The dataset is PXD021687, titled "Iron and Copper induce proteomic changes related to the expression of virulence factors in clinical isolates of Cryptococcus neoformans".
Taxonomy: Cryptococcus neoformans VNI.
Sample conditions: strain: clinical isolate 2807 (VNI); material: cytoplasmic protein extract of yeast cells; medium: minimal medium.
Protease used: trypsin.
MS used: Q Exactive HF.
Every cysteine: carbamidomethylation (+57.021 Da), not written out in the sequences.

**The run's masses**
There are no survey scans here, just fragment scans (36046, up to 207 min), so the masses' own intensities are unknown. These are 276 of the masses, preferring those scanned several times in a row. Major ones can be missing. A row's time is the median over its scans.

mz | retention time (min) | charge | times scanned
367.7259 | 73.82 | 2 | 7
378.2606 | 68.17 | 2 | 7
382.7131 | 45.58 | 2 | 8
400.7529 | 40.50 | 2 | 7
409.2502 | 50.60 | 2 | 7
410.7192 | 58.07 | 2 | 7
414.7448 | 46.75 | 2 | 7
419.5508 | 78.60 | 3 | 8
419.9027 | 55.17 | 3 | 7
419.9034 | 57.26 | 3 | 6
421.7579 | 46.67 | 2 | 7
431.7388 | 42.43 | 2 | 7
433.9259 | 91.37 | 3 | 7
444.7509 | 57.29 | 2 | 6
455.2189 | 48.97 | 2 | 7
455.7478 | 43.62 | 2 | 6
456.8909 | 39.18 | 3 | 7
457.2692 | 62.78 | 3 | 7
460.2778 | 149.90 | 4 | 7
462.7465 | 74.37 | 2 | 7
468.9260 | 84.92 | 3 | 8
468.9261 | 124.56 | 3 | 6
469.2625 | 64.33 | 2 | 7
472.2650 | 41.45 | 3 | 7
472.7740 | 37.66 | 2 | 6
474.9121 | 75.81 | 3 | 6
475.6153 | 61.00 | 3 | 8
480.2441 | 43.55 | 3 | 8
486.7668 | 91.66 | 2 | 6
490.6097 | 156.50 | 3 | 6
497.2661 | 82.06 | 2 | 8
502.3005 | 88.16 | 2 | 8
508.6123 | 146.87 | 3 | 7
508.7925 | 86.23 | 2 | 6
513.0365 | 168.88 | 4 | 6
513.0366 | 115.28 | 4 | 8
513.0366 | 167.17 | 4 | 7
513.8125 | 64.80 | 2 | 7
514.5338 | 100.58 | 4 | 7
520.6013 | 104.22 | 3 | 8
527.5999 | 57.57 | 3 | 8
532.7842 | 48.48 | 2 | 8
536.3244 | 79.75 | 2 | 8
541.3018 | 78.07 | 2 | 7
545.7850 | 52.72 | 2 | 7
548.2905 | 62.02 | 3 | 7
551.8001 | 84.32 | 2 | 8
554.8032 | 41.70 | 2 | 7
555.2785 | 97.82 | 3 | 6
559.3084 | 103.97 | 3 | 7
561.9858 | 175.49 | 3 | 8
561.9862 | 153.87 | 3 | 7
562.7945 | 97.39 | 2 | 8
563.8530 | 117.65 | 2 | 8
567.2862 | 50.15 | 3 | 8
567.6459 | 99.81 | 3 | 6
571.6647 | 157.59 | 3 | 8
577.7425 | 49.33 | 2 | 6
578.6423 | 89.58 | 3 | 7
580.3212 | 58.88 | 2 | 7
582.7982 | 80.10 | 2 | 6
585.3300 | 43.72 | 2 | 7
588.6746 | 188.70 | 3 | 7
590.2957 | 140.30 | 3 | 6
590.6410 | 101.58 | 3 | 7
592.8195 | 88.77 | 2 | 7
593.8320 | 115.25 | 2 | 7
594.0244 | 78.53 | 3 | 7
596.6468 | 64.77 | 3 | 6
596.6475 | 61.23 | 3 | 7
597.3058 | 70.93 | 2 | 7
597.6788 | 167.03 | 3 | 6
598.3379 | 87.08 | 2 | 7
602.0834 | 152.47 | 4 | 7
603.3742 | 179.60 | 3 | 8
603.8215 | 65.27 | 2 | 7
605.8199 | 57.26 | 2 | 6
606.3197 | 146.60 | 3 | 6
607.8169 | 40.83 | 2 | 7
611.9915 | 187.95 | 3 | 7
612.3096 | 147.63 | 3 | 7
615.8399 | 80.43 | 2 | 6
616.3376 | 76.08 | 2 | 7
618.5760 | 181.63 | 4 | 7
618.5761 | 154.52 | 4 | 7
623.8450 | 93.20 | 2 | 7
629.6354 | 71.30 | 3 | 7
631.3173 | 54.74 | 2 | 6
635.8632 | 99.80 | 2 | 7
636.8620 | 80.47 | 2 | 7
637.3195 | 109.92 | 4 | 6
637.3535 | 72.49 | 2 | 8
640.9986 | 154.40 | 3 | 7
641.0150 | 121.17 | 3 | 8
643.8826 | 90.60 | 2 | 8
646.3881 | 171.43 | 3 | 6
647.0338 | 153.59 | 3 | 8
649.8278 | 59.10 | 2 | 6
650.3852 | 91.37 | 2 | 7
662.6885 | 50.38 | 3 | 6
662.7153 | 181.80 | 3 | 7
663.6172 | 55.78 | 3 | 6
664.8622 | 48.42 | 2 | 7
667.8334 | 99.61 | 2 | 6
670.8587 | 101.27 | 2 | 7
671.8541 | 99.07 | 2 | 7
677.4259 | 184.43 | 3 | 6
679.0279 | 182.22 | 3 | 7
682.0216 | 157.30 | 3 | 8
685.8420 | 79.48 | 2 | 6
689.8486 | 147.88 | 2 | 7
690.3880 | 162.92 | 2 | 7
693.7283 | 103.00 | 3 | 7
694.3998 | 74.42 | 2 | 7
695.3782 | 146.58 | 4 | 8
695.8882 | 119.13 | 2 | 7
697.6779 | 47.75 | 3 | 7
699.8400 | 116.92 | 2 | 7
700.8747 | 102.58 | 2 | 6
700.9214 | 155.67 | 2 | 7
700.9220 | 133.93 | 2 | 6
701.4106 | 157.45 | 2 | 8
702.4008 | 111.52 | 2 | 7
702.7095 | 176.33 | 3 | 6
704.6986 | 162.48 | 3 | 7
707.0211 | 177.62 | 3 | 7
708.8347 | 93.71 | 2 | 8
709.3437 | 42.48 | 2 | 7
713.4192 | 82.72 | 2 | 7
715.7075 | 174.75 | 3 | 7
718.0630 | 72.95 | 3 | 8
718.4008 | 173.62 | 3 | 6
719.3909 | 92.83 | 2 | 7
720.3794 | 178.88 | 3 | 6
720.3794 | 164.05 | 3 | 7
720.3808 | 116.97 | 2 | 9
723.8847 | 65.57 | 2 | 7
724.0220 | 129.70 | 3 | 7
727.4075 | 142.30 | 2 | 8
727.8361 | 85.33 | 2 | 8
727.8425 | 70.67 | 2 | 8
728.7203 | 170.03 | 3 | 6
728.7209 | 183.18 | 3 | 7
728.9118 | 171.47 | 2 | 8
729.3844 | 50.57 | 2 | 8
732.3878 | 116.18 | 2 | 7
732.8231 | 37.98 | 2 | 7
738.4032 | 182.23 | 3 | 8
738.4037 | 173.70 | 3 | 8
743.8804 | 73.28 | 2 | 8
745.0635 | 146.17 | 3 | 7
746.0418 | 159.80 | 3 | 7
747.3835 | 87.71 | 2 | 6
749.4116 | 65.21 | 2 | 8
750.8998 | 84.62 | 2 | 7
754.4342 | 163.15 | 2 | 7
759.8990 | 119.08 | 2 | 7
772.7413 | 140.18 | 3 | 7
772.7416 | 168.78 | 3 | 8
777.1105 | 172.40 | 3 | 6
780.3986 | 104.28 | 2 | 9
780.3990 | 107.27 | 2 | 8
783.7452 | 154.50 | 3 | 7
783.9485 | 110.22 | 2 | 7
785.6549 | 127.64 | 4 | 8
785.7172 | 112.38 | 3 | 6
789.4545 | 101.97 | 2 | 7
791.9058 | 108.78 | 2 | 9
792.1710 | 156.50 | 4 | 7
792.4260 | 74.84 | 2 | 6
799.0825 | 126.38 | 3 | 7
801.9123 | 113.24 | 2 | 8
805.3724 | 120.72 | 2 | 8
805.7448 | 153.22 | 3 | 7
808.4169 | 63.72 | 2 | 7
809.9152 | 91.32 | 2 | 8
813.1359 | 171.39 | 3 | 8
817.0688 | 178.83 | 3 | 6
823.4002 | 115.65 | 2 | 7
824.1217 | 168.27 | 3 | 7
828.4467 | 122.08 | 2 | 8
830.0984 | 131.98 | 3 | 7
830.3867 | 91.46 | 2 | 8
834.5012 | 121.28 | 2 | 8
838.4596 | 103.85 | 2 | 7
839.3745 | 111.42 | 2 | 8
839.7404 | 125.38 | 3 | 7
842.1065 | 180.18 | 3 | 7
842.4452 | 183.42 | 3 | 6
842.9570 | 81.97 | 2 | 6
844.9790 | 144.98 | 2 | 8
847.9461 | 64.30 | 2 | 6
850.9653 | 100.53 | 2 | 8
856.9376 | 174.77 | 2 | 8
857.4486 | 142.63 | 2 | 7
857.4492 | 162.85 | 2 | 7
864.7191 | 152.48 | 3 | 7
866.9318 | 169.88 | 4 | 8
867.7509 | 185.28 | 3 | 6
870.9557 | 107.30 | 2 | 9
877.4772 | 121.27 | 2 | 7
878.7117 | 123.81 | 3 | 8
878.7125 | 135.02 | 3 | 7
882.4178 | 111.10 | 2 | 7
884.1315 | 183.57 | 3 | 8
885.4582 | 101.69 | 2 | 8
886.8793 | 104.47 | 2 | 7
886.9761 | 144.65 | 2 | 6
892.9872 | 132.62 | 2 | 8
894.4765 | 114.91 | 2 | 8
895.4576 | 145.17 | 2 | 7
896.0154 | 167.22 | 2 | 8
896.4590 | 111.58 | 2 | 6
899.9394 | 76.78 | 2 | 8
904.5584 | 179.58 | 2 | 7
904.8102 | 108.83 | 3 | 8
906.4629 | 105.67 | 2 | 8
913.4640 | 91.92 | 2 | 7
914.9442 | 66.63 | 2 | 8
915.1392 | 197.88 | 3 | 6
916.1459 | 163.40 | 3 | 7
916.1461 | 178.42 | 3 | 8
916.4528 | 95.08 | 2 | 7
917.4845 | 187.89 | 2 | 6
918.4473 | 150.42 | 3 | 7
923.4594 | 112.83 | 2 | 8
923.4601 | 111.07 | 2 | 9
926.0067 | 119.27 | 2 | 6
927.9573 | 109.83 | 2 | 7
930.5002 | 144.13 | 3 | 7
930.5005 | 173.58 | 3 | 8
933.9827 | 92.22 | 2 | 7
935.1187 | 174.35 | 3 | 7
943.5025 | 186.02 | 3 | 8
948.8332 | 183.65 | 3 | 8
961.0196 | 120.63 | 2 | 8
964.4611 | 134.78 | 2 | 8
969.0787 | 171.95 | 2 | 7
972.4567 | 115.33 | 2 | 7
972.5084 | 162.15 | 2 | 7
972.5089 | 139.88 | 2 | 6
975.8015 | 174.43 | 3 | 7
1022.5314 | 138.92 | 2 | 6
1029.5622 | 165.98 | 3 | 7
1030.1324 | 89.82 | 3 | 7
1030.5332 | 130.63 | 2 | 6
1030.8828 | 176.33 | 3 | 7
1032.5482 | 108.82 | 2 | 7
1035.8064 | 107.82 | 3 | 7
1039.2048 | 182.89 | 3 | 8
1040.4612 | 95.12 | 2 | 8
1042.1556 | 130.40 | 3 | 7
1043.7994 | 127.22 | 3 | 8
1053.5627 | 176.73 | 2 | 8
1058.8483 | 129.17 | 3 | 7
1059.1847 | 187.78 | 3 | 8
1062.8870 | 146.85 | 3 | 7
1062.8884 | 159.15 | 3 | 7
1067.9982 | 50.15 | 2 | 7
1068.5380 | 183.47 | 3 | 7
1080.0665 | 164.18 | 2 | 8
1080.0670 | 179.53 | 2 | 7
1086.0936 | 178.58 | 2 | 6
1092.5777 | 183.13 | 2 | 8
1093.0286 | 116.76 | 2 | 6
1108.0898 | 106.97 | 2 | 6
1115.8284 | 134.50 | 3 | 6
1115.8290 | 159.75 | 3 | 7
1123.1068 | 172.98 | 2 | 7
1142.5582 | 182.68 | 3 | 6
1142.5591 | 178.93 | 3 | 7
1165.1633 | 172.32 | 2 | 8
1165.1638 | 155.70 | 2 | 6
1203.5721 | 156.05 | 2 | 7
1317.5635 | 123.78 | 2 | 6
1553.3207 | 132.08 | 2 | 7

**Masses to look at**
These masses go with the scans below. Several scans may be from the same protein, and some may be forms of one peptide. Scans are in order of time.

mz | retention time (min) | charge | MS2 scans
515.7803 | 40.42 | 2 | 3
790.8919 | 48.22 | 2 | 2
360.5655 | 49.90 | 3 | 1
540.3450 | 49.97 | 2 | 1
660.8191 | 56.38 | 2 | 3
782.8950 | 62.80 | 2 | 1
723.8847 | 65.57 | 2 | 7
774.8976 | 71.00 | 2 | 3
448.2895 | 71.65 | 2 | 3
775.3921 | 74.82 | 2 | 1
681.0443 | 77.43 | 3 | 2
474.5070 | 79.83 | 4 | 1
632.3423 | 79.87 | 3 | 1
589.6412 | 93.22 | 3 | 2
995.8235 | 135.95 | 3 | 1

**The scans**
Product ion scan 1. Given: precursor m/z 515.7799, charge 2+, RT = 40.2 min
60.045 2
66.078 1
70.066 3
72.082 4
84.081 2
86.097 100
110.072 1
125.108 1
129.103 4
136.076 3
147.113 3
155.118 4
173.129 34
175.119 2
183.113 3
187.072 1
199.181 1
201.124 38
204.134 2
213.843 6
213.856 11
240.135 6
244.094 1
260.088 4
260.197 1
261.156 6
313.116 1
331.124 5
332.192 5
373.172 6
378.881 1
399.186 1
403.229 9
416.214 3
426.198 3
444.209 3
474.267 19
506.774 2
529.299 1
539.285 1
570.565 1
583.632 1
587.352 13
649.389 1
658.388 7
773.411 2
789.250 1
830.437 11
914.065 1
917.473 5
Leading candidate: LSGDALAAAGGK
ID confidence: 99%
Competing matches: none found
Annotated peaks: 60.045 -> imm S; 84.081 -> imm K-17; 86.097 -> imm L/I; 129.103 -> y1-18; 147.113 -> y1; 173.129 -> a2; 183.113 -> b2-18; 187.072 -> int DA; 201.124 -> b2; 204.134 -> y2; 240.135 -> b3-18; 244.094 -> int GDA; 260.088 -> int SGD; 261.156 -> y3; 331.124 -> int SGDA; 332.192 -> y4; 373.172 -> b4; 403.229 -> y5; 416.214 -> a5; 426.198 -> b5-18; 444.209 -> b5; 474.267 -> y6; 506.774 -> precursor-18^2; 539.285 -> b6-18; 587.352 -> y7; 658.388 -> y8; 773.411 -> y9; 830.437 -> y10; 917.473 -> y11

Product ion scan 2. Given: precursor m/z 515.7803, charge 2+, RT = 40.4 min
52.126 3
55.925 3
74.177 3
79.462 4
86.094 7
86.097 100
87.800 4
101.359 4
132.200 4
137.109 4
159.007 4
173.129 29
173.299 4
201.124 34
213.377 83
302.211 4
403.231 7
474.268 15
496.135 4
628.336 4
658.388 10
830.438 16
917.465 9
Same precursor as scan 1 and at about the same time. Shared peaks include scan 1's b2, y5, y6, y8, y10 and y11.
Leading candidate: LSGDALAAAGGK
ID confidence: 90%
Competing matches: none found
Annotated peaks: 86.097 -> imm L/I; 173.129 -> a2; 201.124 -> b2; 403.231 -> y5; 474.268 -> y6; 628.336 -> b7; 658.388 -> y8; 830.438 -> y10; 917.465 -> y11

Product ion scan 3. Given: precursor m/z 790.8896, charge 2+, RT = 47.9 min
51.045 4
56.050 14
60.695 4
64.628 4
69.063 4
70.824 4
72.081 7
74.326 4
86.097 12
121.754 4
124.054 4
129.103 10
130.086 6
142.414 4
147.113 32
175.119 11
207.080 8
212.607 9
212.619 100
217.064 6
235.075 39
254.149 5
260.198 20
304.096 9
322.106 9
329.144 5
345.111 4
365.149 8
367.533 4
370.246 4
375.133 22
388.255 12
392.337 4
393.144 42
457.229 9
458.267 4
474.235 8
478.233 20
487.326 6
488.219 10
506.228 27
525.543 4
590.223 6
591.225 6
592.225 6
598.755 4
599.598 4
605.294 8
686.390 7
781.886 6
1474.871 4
Leading candidate: M(ox)SSAIVNNNM(ox)VQIK
ID confidence: 99%
Competing matches: none found
Annotated peaks: 72.081 -> imm V; 86.097 -> imm L/I; 129.103 -> y1-18; 130.086 -> y1-17; 147.113 -> y1; 207.080 -> a2; 217.064 -> b2-18; 235.075 -> b2; 260.198 -> y2; 304.096 -> b3-18; 322.106 -> b3; 329.144 -> b4-64; 365.149 -> a4; 370.246 -> y3-18; 375.133 -> b4-18; 388.255 -> y3; 393.144 -> b4; 478.233 -> a5; 487.326 -> y4; 488.219 -> b5-18; 506.228 -> b5; 605.294 -> b6; 781.886 -> precursor-18^2

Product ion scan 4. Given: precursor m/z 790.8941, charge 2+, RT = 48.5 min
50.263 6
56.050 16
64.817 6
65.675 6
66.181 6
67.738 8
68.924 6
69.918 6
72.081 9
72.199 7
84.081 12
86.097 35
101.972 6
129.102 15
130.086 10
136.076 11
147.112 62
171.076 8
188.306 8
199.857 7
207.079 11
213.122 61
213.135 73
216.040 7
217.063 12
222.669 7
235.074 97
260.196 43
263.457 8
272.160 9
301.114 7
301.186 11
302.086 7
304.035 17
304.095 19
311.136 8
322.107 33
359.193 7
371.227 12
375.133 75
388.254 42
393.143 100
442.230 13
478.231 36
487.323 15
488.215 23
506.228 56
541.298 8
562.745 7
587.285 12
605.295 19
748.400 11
Same precursor as scan 3. Shared peaks include that scan's b3, b4, b5, b6, y1, y2, y3 and y4.
Leading candidate: M(ox)SSAIVNNNM(ox)VQIK
ID confidence: 99%
Competing matches: none found
Annotated peaks: 72.081 -> imm V; 84.081 -> imm K-17; 86.097 -> imm L/I; 129.102 -> y1-18; 130.086 -> y1-17; 147.112 -> y1; 171.076 -> b2-64; 207.079 -> a2; 217.063 -> b2-18; 235.074 -> b2; 260.196 -> y2; 272.160 -> int SAI; 304.095 -> b3-18; 322.107 -> b3; 359.193 -> int SSAI; 371.227 -> y3-17; 375.133 -> b4-18; 388.254 -> y3; 393.143 -> b4; 442.230 -> b5-64; 478.231 -> a5; 487.323 -> y4; 488.215 -> b5-18; 506.228 -> b5; 541.298 -> b6-64; 587.285 -> b6-18; 605.295 -> b6; 748.400 -> y6

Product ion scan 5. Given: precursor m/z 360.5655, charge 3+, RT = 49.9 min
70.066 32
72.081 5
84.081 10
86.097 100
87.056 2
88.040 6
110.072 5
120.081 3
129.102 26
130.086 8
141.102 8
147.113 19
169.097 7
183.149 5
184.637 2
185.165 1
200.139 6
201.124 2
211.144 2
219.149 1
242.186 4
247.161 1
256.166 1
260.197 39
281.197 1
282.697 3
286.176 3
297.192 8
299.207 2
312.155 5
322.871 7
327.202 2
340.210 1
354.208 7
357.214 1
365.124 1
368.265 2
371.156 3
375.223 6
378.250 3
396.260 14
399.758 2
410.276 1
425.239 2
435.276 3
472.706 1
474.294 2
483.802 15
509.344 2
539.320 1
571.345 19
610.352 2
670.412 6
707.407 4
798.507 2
Leading candidate: LPAKVPVDIK
ID confidence: 99%
Competing matches: none found
Annotated peaks: 70.066 -> imm P; 72.081 -> imm V; 84.081 -> imm K-17; 86.097 -> imm L/I; 88.040 -> imm D; 129.102 -> y1-18; 130.086 -> y1-17; 141.102 -> int PA-28; 147.113 -> y1; 169.097 -> int PA; 183.149 -> a2; 200.139 -> int AK; 211.144 -> b2; 242.186 -> y2-18; 260.197 -> y2; 286.176 -> y5^2; 297.192 -> int PAK; 299.207 -> int AKV; 312.155 -> int PVD; 322.871 -> y9^3; 357.214 -> y3-18; 375.223 -> y3; 396.260 -> int PAKV; 399.758 -> y7^2; 410.276 -> b4; 425.239 -> int PVDI; 435.276 -> y8^2; 474.294 -> y4; 483.802 -> y9^2; 509.344 -> b5; 571.345 -> y5; 670.412 -> y6; 798.507 -> y7

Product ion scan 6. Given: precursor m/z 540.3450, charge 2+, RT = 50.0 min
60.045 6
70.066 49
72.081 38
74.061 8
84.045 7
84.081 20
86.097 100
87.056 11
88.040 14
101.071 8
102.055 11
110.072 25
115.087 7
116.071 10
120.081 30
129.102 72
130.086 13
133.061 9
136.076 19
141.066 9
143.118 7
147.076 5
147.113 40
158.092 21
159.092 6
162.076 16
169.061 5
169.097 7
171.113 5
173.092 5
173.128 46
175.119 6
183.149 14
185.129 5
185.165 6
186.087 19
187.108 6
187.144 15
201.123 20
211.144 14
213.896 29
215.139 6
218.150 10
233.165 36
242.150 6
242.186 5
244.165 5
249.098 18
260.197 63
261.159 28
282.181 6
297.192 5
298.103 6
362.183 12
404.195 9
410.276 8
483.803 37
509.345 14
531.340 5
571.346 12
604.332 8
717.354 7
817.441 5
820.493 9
The same neutral mass as scan 5, at another charge and at about the same time. Recurring here: that scan's b2, b4, b5, y1, y2, y5 and y9^2.
Leading candidate: LPAKVPVDIK
ID confidence: 99%
Competing matches: none found
Annotated peaks: 70.066 -> imm P; 72.081 -> imm V; 84.081 -> imm K-17; 86.097 -> imm L/I; 88.040 -> imm D; 129.102 -> y1-18; 130.086 -> y1-17; 147.113 -> y1; 183.149 -> a2; 211.144 -> b2; 242.186 -> y2-18; 260.197 -> y2; 282.181 -> b3; 297.192 -> int PAK; 410.276 -> b4; 483.803 -> y9^2; 509.345 -> b5; 531.340 -> precursor-18^2; 571.346 -> y5; 820.493 -> b8

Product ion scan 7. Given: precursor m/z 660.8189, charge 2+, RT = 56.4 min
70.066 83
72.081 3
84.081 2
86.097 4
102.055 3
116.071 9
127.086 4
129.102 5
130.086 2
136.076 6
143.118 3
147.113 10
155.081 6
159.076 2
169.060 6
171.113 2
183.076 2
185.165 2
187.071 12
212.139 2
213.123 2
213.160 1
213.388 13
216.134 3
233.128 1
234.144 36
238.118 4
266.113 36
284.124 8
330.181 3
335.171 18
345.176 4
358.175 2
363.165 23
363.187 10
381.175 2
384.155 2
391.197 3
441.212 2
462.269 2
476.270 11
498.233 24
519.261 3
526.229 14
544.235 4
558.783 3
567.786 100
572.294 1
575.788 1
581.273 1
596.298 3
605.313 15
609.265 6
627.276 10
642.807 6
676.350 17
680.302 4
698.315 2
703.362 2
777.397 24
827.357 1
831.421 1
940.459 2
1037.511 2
Leading candidate: EGPPYTAELESK
ID confidence: 99%
Competing matches: none found
Annotated peaks: 70.066 -> imm P; 84.081 -> imm K-17; 86.097 -> imm L/I; 102.055 -> a1; 127.086 -> int GP-28; 129.102 -> y1-18; 130.086 -> y1-17; 136.076 -> imm Y; 147.113 -> y1; 155.081 -> int GP; 159.076 -> a2; 169.060 -> b2-18; 187.071 -> b2; 216.134 -> y2-18; 234.144 -> y2; 266.113 -> b3-18; 284.124 -> b3; 345.176 -> y3-18; 358.175 -> int PPY; 363.165 -> b4-18; 363.187 -> y3; 381.175 -> b4; 476.270 -> y4; 519.261 -> y9^2; 526.229 -> b5-18; 544.235 -> b5; 558.783 -> y10-18^2; 567.786 -> y10^2; 596.298 -> y11^2; 605.313 -> y5; 627.276 -> b6-18; 676.350 -> y6; 698.315 -> b7-18; 777.397 -> y7; 827.357 -> b8-18; 940.459 -> y8; 1037.511 -> y9

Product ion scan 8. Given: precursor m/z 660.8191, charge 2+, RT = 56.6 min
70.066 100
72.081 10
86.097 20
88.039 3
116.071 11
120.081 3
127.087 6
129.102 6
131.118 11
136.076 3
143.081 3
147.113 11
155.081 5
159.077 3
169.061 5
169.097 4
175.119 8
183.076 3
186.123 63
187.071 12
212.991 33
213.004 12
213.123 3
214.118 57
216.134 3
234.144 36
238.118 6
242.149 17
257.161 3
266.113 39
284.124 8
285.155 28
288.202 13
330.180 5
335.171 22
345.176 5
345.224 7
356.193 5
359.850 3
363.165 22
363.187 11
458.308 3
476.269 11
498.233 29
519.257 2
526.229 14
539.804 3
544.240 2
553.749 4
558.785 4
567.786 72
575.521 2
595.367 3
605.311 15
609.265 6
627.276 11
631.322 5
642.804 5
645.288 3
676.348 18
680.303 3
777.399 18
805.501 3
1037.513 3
Same precursor as scan 7 and at about the same time. Shared peaks include that scan's y3, y4, y5, y6, y7, y9, y9^2 and y10^2.
Leading candidate: EGPPYTAELESK
ID confidence: 99%
Competing matches: none found
Annotated peaks: 70.066 -> imm P; 86.097 -> imm L/I; 127.087 -> int GP-28; 129.102 -> y1-18; 136.076 -> imm Y; 147.113 -> y1; 155.081 -> int GP; 159.077 -> a2; 169.061 -> b2-18; 187.071 -> b2; 216.134 -> y2-18; 234.144 -> y2; 266.113 -> b3-18; 284.124 -> b3; 345.176 -> y3-18; 363.165 -> b4-18; 363.187 -> y3; 476.269 -> y4; 519.257 -> y9^2; 526.229 -> b5-18; 544.240 -> b5; 558.785 -> y10-18^2; 567.786 -> y10^2; 605.311 -> y5; 627.276 -> b6-18; 645.288 -> b6; 676.348 -> y6; 777.399 -> y7; 1037.513 -> y9

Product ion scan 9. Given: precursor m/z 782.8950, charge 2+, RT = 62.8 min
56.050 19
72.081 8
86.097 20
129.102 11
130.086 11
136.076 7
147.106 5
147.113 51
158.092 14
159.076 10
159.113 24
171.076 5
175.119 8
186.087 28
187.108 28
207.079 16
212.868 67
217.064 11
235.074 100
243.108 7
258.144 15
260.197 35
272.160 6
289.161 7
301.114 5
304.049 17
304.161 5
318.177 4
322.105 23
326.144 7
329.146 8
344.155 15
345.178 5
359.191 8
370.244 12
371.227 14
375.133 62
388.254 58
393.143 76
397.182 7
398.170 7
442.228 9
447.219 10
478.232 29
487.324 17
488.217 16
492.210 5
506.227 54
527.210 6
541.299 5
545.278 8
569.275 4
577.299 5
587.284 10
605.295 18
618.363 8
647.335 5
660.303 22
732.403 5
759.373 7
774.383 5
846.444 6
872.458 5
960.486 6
Compared with scan 3, the neutral mass is about 15.99 Da lighter. Recurring here: that scan's b3, b4, b5, b6, y1, y2, y3 and y4.
Leading candidate: M(ox)SSAIVNNNMVQIK
ID confidence: 99%
Competing matches: none found
Annotated peaks: 72.081 -> imm V; 86.097 -> imm L/I; 129.102 -> y1-18; 130.086 -> y1-17; 147.113 -> y1; 159.076 -> int SA; 171.076 -> b2-64; 207.079 -> a2; 217.064 -> b2-18; 235.074 -> b2; 260.197 -> y2; 272.160 -> int SAI; 322.105 -> b3; 329.146 -> b4-64; 359.191 -> int SSAI; 370.244 -> y3-18; 371.227 -> y3-17; 375.133 -> b4-18; 388.254 -> y3; 393.143 -> b4; 442.228 -> b5-64; 478.232 -> a5; 487.324 -> y4; 488.217 -> b5-18; 506.227 -> b5; 541.299 -> b6-64; 577.299 -> a6; 587.284 -> b6-18; 605.295 -> b6; 618.363 -> y5; 732.403 -> y6; 774.383 -> precursor-17^2; 846.444 -> y7; 960.486 -> y8
Further peaks fit a co-eluting peptide: NAGTAEFLVDQQNR (2+), giving 175.119 -> y1; 186.087 -> b2; 243.108 -> b3; 289.161 -> y2; 344.155 -> b4; 545.278 -> y4; 660.303 -> y5; 759.373 -> y6; 872.458 -> y7

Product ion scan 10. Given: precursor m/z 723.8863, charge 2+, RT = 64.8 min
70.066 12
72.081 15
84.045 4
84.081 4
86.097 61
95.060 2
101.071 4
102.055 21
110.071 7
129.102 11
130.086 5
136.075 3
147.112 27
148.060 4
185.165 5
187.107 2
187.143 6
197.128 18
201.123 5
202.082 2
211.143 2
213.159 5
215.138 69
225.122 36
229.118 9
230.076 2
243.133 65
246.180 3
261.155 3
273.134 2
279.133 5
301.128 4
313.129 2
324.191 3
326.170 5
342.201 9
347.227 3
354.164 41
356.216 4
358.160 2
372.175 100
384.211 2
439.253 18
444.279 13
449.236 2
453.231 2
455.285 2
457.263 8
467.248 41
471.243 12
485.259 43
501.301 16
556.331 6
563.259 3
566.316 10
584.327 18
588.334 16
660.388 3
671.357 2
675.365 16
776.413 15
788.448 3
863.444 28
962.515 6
Leading candidate: EIEIVSTSSGPTVK
ID confidence: 99%
Competing matches: none found
Annotated peaks: 70.066 -> imm P; 72.081 -> imm V; 84.045 -> imm E-18; 84.081 -> imm K-17; 86.097 -> imm L/I; 102.055 -> a1; 129.102 -> y1-18; 130.086 -> y1-17; 147.112 -> y1; 185.165 -> int IV-28; 187.107 -> int VS; 201.123 -> int TV; 213.159 -> int IV; 215.138 -> a2; 225.122 -> b2-18; 243.133 -> b2; 246.180 -> y2; 324.191 -> int EIV-18; 342.201 -> int EIV; 347.227 -> y3; 354.164 -> b3-18; 356.216 -> int IEI; 372.175 -> b3; 444.279 -> y4; 455.285 -> int IEIV; 457.263 -> a4; 467.248 -> b4-18; 485.259 -> b4; 501.301 -> y5; 556.331 -> a5; 566.316 -> b5-18; 584.327 -> b5; 588.334 -> y6; 671.357 -> b6; 675.365 -> y7; 776.413 -> y8; 863.444 -> y9; 962.515 -> y10

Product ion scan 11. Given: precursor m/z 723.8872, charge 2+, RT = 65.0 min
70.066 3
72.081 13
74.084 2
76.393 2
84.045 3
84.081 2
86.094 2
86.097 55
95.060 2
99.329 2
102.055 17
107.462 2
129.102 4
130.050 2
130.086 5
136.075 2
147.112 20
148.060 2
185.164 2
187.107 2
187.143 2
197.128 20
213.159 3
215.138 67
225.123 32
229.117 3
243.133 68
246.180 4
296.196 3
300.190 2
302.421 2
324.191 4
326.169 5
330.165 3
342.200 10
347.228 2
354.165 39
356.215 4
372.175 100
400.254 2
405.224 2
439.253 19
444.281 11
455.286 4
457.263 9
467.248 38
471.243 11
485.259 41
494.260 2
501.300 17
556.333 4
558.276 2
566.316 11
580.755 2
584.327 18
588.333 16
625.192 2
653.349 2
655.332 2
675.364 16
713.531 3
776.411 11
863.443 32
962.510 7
The same precursor as scan 10 and at about the same time. Recurring here: that scan's y3, y4, y5, y6, y7, y8, y9 and y10.
Leading candidate: EIEIVSTSSGPTVK
ID confidence: 99%
Competing matches: none found
Annotated peaks: 70.066 -> imm P; 72.081 -> imm V; 84.045 -> imm E-18; 84.081 -> imm K-17; 86.097 -> imm L/I; 102.055 -> a1; 129.102 -> y1-18; 130.086 -> y1-17; 147.112 -> y1; 185.164 -> int IV-28; 187.107 -> int VS; 213.159 -> int IV; 215.138 -> a2; 225.123 -> b2-18; 243.133 -> b2; 246.180 -> y2; 300.190 -> int IVS; 324.191 -> int EIV-18; 342.200 -> int EIV; 347.228 -> y3; 354.165 -> b3-18; 356.215 -> int IEI; 372.175 -> b3; 444.281 -> y4; 455.286 -> int IEIV; 457.263 -> a4; 467.248 -> b4-18; 485.259 -> b4; 501.300 -> y5; 556.333 -> a5; 566.316 -> b5-18; 584.327 -> b5; 588.333 -> y6; 653.349 -> b6-18; 675.364 -> y7; 776.411 -> y8; 863.443 -> y9; 962.510 -> y10

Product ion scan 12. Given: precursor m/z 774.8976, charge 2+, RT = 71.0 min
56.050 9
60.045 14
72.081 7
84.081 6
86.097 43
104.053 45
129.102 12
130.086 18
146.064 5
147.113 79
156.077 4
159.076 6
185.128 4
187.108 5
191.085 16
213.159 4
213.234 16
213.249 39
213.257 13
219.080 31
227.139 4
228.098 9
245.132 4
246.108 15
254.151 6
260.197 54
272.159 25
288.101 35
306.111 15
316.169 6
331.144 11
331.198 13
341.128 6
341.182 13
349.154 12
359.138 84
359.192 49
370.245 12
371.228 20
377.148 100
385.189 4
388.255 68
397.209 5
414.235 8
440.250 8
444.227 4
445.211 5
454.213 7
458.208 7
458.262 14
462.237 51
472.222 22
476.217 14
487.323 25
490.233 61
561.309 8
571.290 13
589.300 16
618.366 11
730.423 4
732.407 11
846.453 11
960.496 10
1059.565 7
Against scan 9, the neutral mass is about 15.99 Da lighter. Shared peaks include scan 9's y1, y2, y3, y4, y5, y6, y7 and y8. Moved by the same mass: scan 9's b2 to 219.080, b3 to 306.111, b4 to 377.148, b5 to 490.233, b6 to 589.300.
Leading candidate: MSSAIVNNNMVQIK
ID confidence: 99%
Competing matches: none found
Annotated peaks: 60.045 -> imm S; 72.081 -> imm V; 84.081 -> imm K-17; 86.097 -> imm L/I; 104.053 -> imm M; 129.102 -> y1-18; 130.086 -> y1-17; 147.113 -> y1; 159.076 -> int SA; 185.128 -> int AI; 191.085 -> a2; 213.159 -> int IV; 219.080 -> b2; 228.098 -> int SSA-18; 246.108 -> int SSA; 254.151 -> int SAI-18; 260.197 -> y2; 272.159 -> int SAI; 288.101 -> b3-18; 306.111 -> b3; 349.154 -> a4; 359.138 -> b4-18; 359.192 -> int SSAI; 370.245 -> y3-18; 371.228 -> y3-17; 377.148 -> b4; 388.255 -> y3; 462.237 -> a5; 472.222 -> b5-18; 487.323 -> y4; 490.233 -> b5; 561.309 -> a6; 571.290 -> b6-18; 589.300 -> b6; 618.366 -> y5; 732.407 -> y6; 846.453 -> y7; 960.496 -> y8; 1059.565 -> y9

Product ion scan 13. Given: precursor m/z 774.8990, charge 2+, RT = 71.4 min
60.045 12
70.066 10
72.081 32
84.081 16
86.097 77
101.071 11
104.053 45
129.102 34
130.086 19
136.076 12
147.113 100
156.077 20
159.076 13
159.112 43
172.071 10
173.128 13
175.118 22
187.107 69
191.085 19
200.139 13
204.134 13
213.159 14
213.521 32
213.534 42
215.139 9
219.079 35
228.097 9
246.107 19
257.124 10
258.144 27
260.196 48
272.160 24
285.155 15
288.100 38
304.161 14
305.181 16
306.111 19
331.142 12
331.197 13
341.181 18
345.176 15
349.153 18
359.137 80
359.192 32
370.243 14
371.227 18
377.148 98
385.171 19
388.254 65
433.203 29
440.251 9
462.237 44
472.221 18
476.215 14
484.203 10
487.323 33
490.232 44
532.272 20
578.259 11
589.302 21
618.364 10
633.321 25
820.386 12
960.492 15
Same precursor as scan 12 and at about the same time. Recurring here: that scan's b5, b6, y1, y2, y3, y4, y5 and y8.
Leading candidate: MSSAIVNNNMVQIK
ID confidence: 99%
Competing matches: none found
Annotated peaks: 60.045 -> imm S; 72.081 -> imm V; 84.081 -> imm K-17; 86.097 -> imm L/I; 101.071 -> imm Q; 104.053 -> imm M; 129.102 -> y1-18; 130.086 -> y1-17; 147.113 -> y1; 159.076 -> int SA; 191.085 -> a2; 213.159 -> int IV; 219.079 -> b2; 228.097 -> int SSA-18; 246.107 -> int SSA; 260.196 -> y2; 272.160 -> int SAI; 288.100 -> b3-18; 306.111 -> b3; 349.153 -> a4; 359.137 -> b4-18; 359.192 -> int SSAI; 370.243 -> y3-18; 371.227 -> y3-17; 377.148 -> b4; 388.254 -> y3; 462.237 -> a5; 472.221 -> b5-18; 487.323 -> y4; 490.232 -> b5; 589.302 -> b6; 618.364 -> y5; 960.492 -> y8

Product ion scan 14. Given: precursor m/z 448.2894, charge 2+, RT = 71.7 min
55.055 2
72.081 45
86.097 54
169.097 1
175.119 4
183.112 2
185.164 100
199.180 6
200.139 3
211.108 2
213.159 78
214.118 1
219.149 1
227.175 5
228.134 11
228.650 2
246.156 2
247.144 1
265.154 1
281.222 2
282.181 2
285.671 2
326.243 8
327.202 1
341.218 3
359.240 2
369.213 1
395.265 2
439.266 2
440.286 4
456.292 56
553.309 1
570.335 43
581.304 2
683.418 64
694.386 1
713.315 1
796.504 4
Leading candidate: VLLNPLAR
ID confidence: 99%
Competing matches: none found
Annotated peaks: 72.081 -> imm V; 86.097 -> imm L/I; 175.119 -> y1; 185.164 -> a2; 199.180 -> int LL-28; 200.139 -> int LN-28; 213.159 -> b2; 227.175 -> int LL; 228.134 -> int LN; 228.650 -> y4^2; 246.156 -> y2; 282.181 -> int PLA; 285.671 -> y5^2; 326.243 -> b3; 341.218 -> int LLN; 359.240 -> y3; 439.266 -> y4-17; 440.286 -> b4; 456.292 -> y4; 553.309 -> y5-17; 570.335 -> y5; 683.418 -> y6; 796.504 -> y7

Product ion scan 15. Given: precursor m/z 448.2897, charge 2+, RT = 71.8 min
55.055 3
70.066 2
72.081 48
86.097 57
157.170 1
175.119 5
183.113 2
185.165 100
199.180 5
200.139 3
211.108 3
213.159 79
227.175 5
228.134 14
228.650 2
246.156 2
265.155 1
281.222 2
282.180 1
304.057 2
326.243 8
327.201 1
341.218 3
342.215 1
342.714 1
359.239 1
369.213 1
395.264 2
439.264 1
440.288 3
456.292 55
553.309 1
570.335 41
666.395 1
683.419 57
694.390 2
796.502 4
The same precursor as scan 14 and at about the same time. Recurring here: that scan's y1, y2, y3, y4, y4^2, y5, y6 and y7.
Leading candidate: VLLNPLAR
ID confidence: 99%
Competing matches: none found
Annotated peaks: 70.066 -> imm P; 72.081 -> imm V; 86.097 -> imm L/I; 175.119 -> y1; 185.165 -> a2; 199.180 -> int LL-28; 200.139 -> int LN-28; 213.159 -> b2; 227.175 -> int LL; 228.134 -> int LN; 228.650 -> y4^2; 246.156 -> y2; 282.180 -> int PLA; 326.243 -> b3; 341.218 -> int LLN; 342.215 -> y6^2; 359.239 -> y3; 439.264 -> y4-17; 440.288 -> b4; 456.292 -> y4; 553.309 -> y5-17; 570.335 -> y5; 666.395 -> y6-17; 683.419 -> y6; 796.502 -> y7

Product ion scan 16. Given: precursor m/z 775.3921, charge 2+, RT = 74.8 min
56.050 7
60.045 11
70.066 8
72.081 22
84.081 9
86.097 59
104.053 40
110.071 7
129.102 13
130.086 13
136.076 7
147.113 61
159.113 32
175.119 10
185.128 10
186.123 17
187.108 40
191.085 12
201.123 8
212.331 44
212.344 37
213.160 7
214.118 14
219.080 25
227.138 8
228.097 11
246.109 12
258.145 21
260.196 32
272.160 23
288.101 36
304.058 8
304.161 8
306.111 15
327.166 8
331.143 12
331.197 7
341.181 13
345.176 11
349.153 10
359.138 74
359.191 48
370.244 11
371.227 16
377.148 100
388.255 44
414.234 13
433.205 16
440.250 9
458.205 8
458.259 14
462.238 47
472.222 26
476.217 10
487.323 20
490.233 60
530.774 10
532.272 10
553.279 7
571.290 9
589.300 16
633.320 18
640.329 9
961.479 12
Leading candidate: MSSAIVNN(deam)NMVQIK
ID confidence: 40%
Competing matches: MSSAIVNNN(deam)MVQIK - 30%; MSSAIVN(deam)NNMVQIK - 25%
The peaks do not settle the modification site.
Annotated peaks (first sequence): 60.045 -> imm S; 72.081 -> imm V; 84.081 -> imm K-17; 86.097 -> imm L/I; 104.053 -> imm M; 129.102 -> y1-18; 130.086 -> y1-17; 147.113 -> y1; 185.128 -> int AI; 186.123 -> int VN-28; 191.085 -> a2; 213.160 -> int IV; 214.118 -> int VN; 219.080 -> b2; 228.097 -> int SSA-18; 246.109 -> int SSA; 260.196 -> y2; 272.160 -> int SAI; 288.101 -> b3-18; 306.111 -> b3; 349.153 -> a4; 359.138 -> b4-18; 359.191 -> int SSAI; 370.244 -> y3-18; 371.227 -> y3-17; 377.148 -> b4; 388.255 -> y3; 462.238 -> a5; 472.222 -> b5-18; 487.323 -> y4; 490.233 -> b5; 530.774 -> y9^2; 571.290 -> b6-18; 589.300 -> b6; 961.479 -> y8

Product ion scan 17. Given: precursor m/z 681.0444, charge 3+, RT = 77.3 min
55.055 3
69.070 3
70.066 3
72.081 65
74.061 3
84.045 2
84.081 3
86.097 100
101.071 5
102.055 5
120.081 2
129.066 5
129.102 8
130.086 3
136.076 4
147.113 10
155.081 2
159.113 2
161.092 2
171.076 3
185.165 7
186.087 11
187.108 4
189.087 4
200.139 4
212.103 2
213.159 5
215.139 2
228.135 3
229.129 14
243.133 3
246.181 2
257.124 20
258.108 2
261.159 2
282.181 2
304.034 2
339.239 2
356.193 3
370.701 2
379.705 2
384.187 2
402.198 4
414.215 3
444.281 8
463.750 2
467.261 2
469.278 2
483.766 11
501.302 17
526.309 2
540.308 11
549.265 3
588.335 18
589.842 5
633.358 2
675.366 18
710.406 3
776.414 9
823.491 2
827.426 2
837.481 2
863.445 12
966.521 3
Against scan 11, this peptide measures about 594.35 Da heavier. The peaks in common include that scan's y1, y2, y4, y5, y6, y7, y8 and y9. Shifted by that mass: scan 11's b2 to 837.481 (b9 here), b3 to 966.521 (b10 here).
Leading candidate: GAGAPLKEIEIVSTSSGPTVK
ID confidence: 99%
Competing matches: none found
Annotated peaks: 70.066 -> imm P; 72.081 -> imm V; 74.061 -> y1^2; 84.045 -> imm E-18; 84.081 -> imm K-17; 86.097 -> imm L/I; 101.071 -> a2; 102.055 -> imm E; 129.066 -> b2; 129.102 -> y1-18; 130.086 -> y1-17; 147.113 -> y1; 155.081 -> int GP; 159.113 -> int VS-28; 161.092 -> int ST-28; 171.076 -> int ST-18; 185.165 -> int IV-28; 186.087 -> b3; 187.108 -> int VS; 189.087 -> int ST; 213.159 -> int IV; 215.139 -> int EI-28; 229.129 -> a4; 243.133 -> int EI; 246.181 -> y2; 257.124 -> b4; 282.181 -> int APL; 339.239 -> int PLK; 379.705 -> y8-18^2; 444.281 -> y4; 467.261 -> b6; 483.766 -> b10^2; 501.302 -> y5; 540.308 -> b11^2; 588.335 -> y6; 589.842 -> b12^2; 633.358 -> b13^2; 675.366 -> y7; 710.406 -> int PLKEIE; 776.414 -> y8; 837.481 -> b9; 863.445 -> y9; 966.521 -> b10

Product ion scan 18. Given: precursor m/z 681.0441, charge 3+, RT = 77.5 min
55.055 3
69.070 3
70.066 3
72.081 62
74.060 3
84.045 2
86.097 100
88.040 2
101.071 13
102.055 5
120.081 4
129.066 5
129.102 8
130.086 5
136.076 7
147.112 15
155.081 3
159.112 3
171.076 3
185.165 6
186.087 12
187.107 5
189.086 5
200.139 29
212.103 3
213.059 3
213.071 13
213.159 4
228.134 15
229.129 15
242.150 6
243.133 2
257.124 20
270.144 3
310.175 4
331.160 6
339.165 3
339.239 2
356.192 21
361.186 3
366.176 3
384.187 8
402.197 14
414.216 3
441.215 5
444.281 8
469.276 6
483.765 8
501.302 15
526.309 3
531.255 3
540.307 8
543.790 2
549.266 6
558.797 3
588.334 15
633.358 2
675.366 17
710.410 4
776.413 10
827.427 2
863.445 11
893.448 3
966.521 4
The same precursor as scan 17 and at about the same time. The peaks in common include scan 17's y1, y1^2, y4, y5, y6, y7, y8 and y9.
Leading candidate: GAGAPLKEIEIVSTSSGPTVK
ID confidence: 99%
Competing matches: none found
Annotated peaks: 70.066 -> imm P; 72.081 -> imm V; 74.060 -> y1^2; 84.045 -> imm E-18; 86.097 -> imm L/I; 101.071 -> a2; 102.055 -> imm E; 129.066 -> b2; 129.102 -> y1-18; 130.086 -> y1-17; 147.112 -> y1; 155.081 -> int GP; 159.112 -> int VS-28; 171.076 -> int ST-18; 185.165 -> int IV-28; 186.087 -> b3; 187.107 -> int VS; 189.086 -> int ST; 213.159 -> int IV; 229.129 -> a4; 242.150 -> y5-18^2; 243.133 -> int EI; 257.124 -> b4; 339.239 -> int PLK; 444.281 -> y4; 483.765 -> b10^2; 501.302 -> y5; 540.307 -> b11^2; 588.334 -> y6; 633.358 -> b13^2; 675.366 -> y7; 710.410 -> int PLKEIE; 776.413 -> y8; 863.445 -> y9; 966.521 -> b10

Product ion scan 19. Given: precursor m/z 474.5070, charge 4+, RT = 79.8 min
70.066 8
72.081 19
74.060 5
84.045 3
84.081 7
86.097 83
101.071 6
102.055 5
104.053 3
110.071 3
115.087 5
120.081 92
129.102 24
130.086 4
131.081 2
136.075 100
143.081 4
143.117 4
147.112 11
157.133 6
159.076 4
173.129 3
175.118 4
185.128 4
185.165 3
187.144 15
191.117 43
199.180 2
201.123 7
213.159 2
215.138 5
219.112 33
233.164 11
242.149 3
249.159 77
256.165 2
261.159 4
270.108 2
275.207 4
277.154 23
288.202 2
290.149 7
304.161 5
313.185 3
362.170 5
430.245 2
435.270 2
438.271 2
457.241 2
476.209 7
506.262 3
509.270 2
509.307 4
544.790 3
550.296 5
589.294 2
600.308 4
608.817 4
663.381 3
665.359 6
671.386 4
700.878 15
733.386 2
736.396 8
Leading candidate: YLFAALQAHELEAYKK
ID confidence: 99%
Competing matches: none found
Annotated peaks: 74.060 -> y1^2; 84.045 -> imm E-18; 84.081 -> imm K-17; 86.097 -> imm L/I; 101.071 -> imm Q; 102.055 -> imm E; 110.071 -> imm H; 115.087 -> int AA-28; 120.081 -> imm F; 129.102 -> y1-18; 130.086 -> y1-17; 136.075 -> imm Y; 143.081 -> int AA; 147.112 -> y1; 157.133 -> int AL-28; 185.128 -> int AL; 191.117 -> int FA-28; 219.112 -> int FA; 233.164 -> int LF-28; 242.149 -> int LQ; 249.159 -> a2; 256.165 -> int AAL; 261.159 -> int LF; 275.207 -> y2; 277.154 -> b2; 290.149 -> int FAA; 313.185 -> int ALQ; 438.271 -> y3; 509.270 -> y8^2; 509.307 -> y4; 544.790 -> y9^2; 600.308 -> y10-17^2; 608.817 -> y10^2; 665.359 -> y11^2; 700.878 -> y12^2; 736.396 -> y13^2

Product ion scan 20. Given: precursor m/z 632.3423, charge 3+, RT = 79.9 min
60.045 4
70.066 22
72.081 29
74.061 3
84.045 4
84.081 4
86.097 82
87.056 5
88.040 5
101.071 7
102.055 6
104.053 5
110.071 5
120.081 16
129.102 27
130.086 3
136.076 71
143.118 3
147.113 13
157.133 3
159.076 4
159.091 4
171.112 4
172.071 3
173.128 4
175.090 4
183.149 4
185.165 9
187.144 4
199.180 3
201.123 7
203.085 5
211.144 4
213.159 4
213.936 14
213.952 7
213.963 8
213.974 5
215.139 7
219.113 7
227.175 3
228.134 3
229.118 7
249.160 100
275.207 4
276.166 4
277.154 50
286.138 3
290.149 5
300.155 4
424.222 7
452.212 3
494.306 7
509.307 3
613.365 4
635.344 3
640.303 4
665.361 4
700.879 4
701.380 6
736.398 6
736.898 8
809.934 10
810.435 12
The same neutral mass as scan 19, in a different charge state and at about the same time. The peaks in common include that scan's b2, y1, y1^2, y2, y4, y11^2, y12^2 and y13^2.
Leading candidate: YLFAALQAHELEAYKK
ID confidence: 90%
Competing matches: none found
Annotated peaks: 74.061 -> y1^2; 84.045 -> imm E-18; 84.081 -> imm K-17; 86.097 -> imm L/I; 101.071 -> imm Q; 102.055 -> imm E; 110.071 -> imm H; 120.081 -> imm F; 129.102 -> y1-18; 130.086 -> y1-17; 136.076 -> imm Y; 147.113 -> y1; 219.113 -> int FA; 249.160 -> a2; 275.207 -> y2; 277.154 -> b2; 290.149 -> int FAA; 424.222 -> b3; 509.307 -> y4; 665.361 -> y11^2; 700.879 -> y12^2; 701.380 -> y12^2 13C; 736.398 -> y13^2; 736.898 -> y13^2 13C; 809.934 -> y14^2; 810.435 -> y14^2 13C

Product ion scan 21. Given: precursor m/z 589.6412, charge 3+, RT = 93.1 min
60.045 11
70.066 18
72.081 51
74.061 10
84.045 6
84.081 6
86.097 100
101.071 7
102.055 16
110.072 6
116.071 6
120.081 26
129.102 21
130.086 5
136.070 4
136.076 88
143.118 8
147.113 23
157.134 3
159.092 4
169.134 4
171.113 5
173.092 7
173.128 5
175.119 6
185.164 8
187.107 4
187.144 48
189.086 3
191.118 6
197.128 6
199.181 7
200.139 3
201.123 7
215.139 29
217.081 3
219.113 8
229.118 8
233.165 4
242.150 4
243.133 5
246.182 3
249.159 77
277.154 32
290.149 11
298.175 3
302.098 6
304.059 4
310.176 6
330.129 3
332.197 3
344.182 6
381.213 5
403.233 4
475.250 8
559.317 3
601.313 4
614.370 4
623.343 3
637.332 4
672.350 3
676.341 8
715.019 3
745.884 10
Against scan 19, this peptide measures about 128.10 Da lighter. Recurring here: that scan's b2, y1 and y1^2. Shifted by that mass, divided by the ion's charge: that scan's y3 to 310.176 (y2 here), y4 to 381.213 (y3 here), y11^2 to 601.313 (y10^2 here), y13^2 to 672.350 (y12^2 here).
Leading candidate: YLFAALQAHELEAYK
ID confidence: 99%
Competing matches: none found
Annotated peaks: 74.061 -> y1^2; 84.045 -> imm E-18; 84.081 -> imm K-17; 86.097 -> imm L/I; 101.071 -> imm Q; 102.055 -> imm E; 110.072 -> imm H; 120.081 -> imm F; 129.102 -> y1-18; 130.086 -> y1-17; 136.076 -> imm Y; 147.113 -> y1; 191.118 -> int FA-28; 215.139 -> int EL-28; 219.113 -> int FA; 242.150 -> int LQ; 243.133 -> int EL; 249.159 -> a2; 277.154 -> b2; 290.149 -> int FAA; 310.176 -> y2; 332.197 -> int LFA; 381.213 -> y3; 403.233 -> int LFAA; 601.313 -> y10^2; 623.343 -> y5; 672.350 -> y12^2; 745.884 -> y13^2

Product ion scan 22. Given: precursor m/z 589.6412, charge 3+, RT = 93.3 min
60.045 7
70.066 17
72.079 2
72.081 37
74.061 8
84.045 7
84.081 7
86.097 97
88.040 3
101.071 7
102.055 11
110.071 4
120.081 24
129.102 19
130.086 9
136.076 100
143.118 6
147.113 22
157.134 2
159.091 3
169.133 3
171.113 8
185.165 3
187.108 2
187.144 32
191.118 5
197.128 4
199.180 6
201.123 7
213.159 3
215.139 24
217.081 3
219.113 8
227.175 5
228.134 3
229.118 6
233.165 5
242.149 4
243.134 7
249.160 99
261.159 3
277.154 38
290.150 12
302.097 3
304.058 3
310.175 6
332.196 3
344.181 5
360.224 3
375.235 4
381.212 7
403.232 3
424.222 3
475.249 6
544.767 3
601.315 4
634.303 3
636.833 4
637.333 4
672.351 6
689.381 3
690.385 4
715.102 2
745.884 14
The same precursor as scan 21 and at about the same time. The peaks in common include that scan's b2, y1, y1^2, y2, y3, y10^2, y12^2 and y13^2.
Leading candidate: YLFAALQAHELEAYK
ID confidence: 99%
Competing matches: none found
Annotated peaks: 74.061 -> y1^2; 84.045 -> imm E-18; 84.081 -> imm K-17; 86.097 -> imm L/I; 101.071 -> imm Q; 102.055 -> imm E; 110.071 -> imm H; 120.081 -> imm F; 129.102 -> y1-18; 130.086 -> y1-17; 136.076 -> imm Y; 147.113 -> y1; 191.118 -> int FA-28; 215.139 -> int EL-28; 219.113 -> int FA; 233.165 -> int LF-28; 242.149 -> int LQ; 243.134 -> int EL; 249.160 -> a2; 261.159 -> int LF; 277.154 -> b2; 290.150 -> int FAA; 310.175 -> y2; 332.196 -> int LFA; 381.212 -> y3; 403.232 -> int LFAA; 424.222 -> b3; 544.767 -> y9^2; 601.315 -> y10^2; 636.833 -> y11^2; 637.333 -> y11^2 13C; 672.351 -> y12^2; 745.884 -> y13^2

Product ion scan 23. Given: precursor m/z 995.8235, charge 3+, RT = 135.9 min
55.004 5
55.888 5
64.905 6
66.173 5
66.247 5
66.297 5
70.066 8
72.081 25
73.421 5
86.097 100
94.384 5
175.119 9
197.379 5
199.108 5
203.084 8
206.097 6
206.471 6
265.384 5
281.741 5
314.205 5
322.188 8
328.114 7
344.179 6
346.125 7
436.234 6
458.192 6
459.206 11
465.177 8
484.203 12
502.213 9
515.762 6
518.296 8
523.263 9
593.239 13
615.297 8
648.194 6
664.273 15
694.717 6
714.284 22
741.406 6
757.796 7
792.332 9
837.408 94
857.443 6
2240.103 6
Leading candidate: AMFDQAGALSGVGVDTELISSVPTSETFR
ID confidence: 90%
Competing matches: none found
Annotated peaks: 70.066 -> imm P; 72.081 -> imm V; 86.097 -> imm L/I; 175.119 -> y1; 199.108 -> int PT; 203.084 -> b2; 314.205 -> int LIS; 322.188 -> y2; 328.114 -> int DTE-18; 344.179 -> int TEL; 346.125 -> int DTE; 459.206 -> int DTEL; 465.177 -> b4; 593.239 -> b5; 664.273 -> b6; 792.332 -> b8; 837.408 -> y7

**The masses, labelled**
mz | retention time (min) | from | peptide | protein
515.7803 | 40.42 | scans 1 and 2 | LSGDALAAAGGK | Fatty acid synthase subunit alpha, fungi type (J9VSX5)
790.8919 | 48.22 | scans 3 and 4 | M(ox)SSAIVNNNM(ox)VQIK | Fatty acid synthase subunit alpha, fungi type (J9VSX5)
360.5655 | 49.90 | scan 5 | LPAKVPVDIK | Fatty acid synthase subunit alpha, fungi type (J9VSX5)
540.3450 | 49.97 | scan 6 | LPAKVPVDIK | Fatty acid synthase subunit alpha, fungi type (J9VSX5)
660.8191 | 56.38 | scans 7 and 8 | EGPPYTAELESK | Fatty acid synthase subunit alpha, fungi type (J9VSX5)
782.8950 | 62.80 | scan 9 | M(ox)SSAIVNNNMVQIK | Fatty acid synthase subunit alpha, fungi type (J9VSX5)
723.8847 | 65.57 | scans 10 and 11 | EIEIVSTSSGPTVK | Fatty acid synthase subunit alpha, fungi type (J9VSX5)
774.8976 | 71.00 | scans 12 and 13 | MSSAIVNNNMVQIK | Fatty acid synthase subunit alpha, fungi type (J9VSX5)
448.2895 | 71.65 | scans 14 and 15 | VLLNPLAR | Fatty acid synthase subunit alpha, fungi type (J9VSX5)
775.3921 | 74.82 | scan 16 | MSSAIVNN(deam)NMVQIK (site uncertain) | Fatty acid synthase subunit alpha, fungi type (J9VSX5)
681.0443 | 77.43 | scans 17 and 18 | GAGAPLKEIEIVSTSSGPTVK | Fatty acid synthase subunit alpha, fungi type (J9VSX5)
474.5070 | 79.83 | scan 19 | YLFAALQAHELEAYKK | Fatty acid synthase subunit alpha, fungi type (J9VSX5)
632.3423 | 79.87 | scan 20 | YLFAALQAHELEAYKK | Fatty acid synthase subunit alpha, fungi type (J9VSX5)
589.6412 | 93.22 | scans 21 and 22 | YLFAALQAHELEAYK | Fatty acid synthase subunit alpha, fungi type (J9VSX5)
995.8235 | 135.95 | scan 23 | AMFDQAGALSGVGVDTELISSVPTSETFR | Fatty acid synthase subunit alpha, fungi type (J9VSX5)

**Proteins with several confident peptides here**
- Scans 1, 2, 3, 4, 5, 6, 7, 8, 9, 10, 11, 12, 13, 14, 15, 16, 17, 18, 19, 20, 21, 22 and 23: 10 peptides of Fatty acid synthase subunit alpha, fungi type (CNAG_02100, J9VSX5). These scans cover residues 1225-1240, 1253-1286, 1300-1309, 1316-1344 and 1386-1418 of its 1438 residues.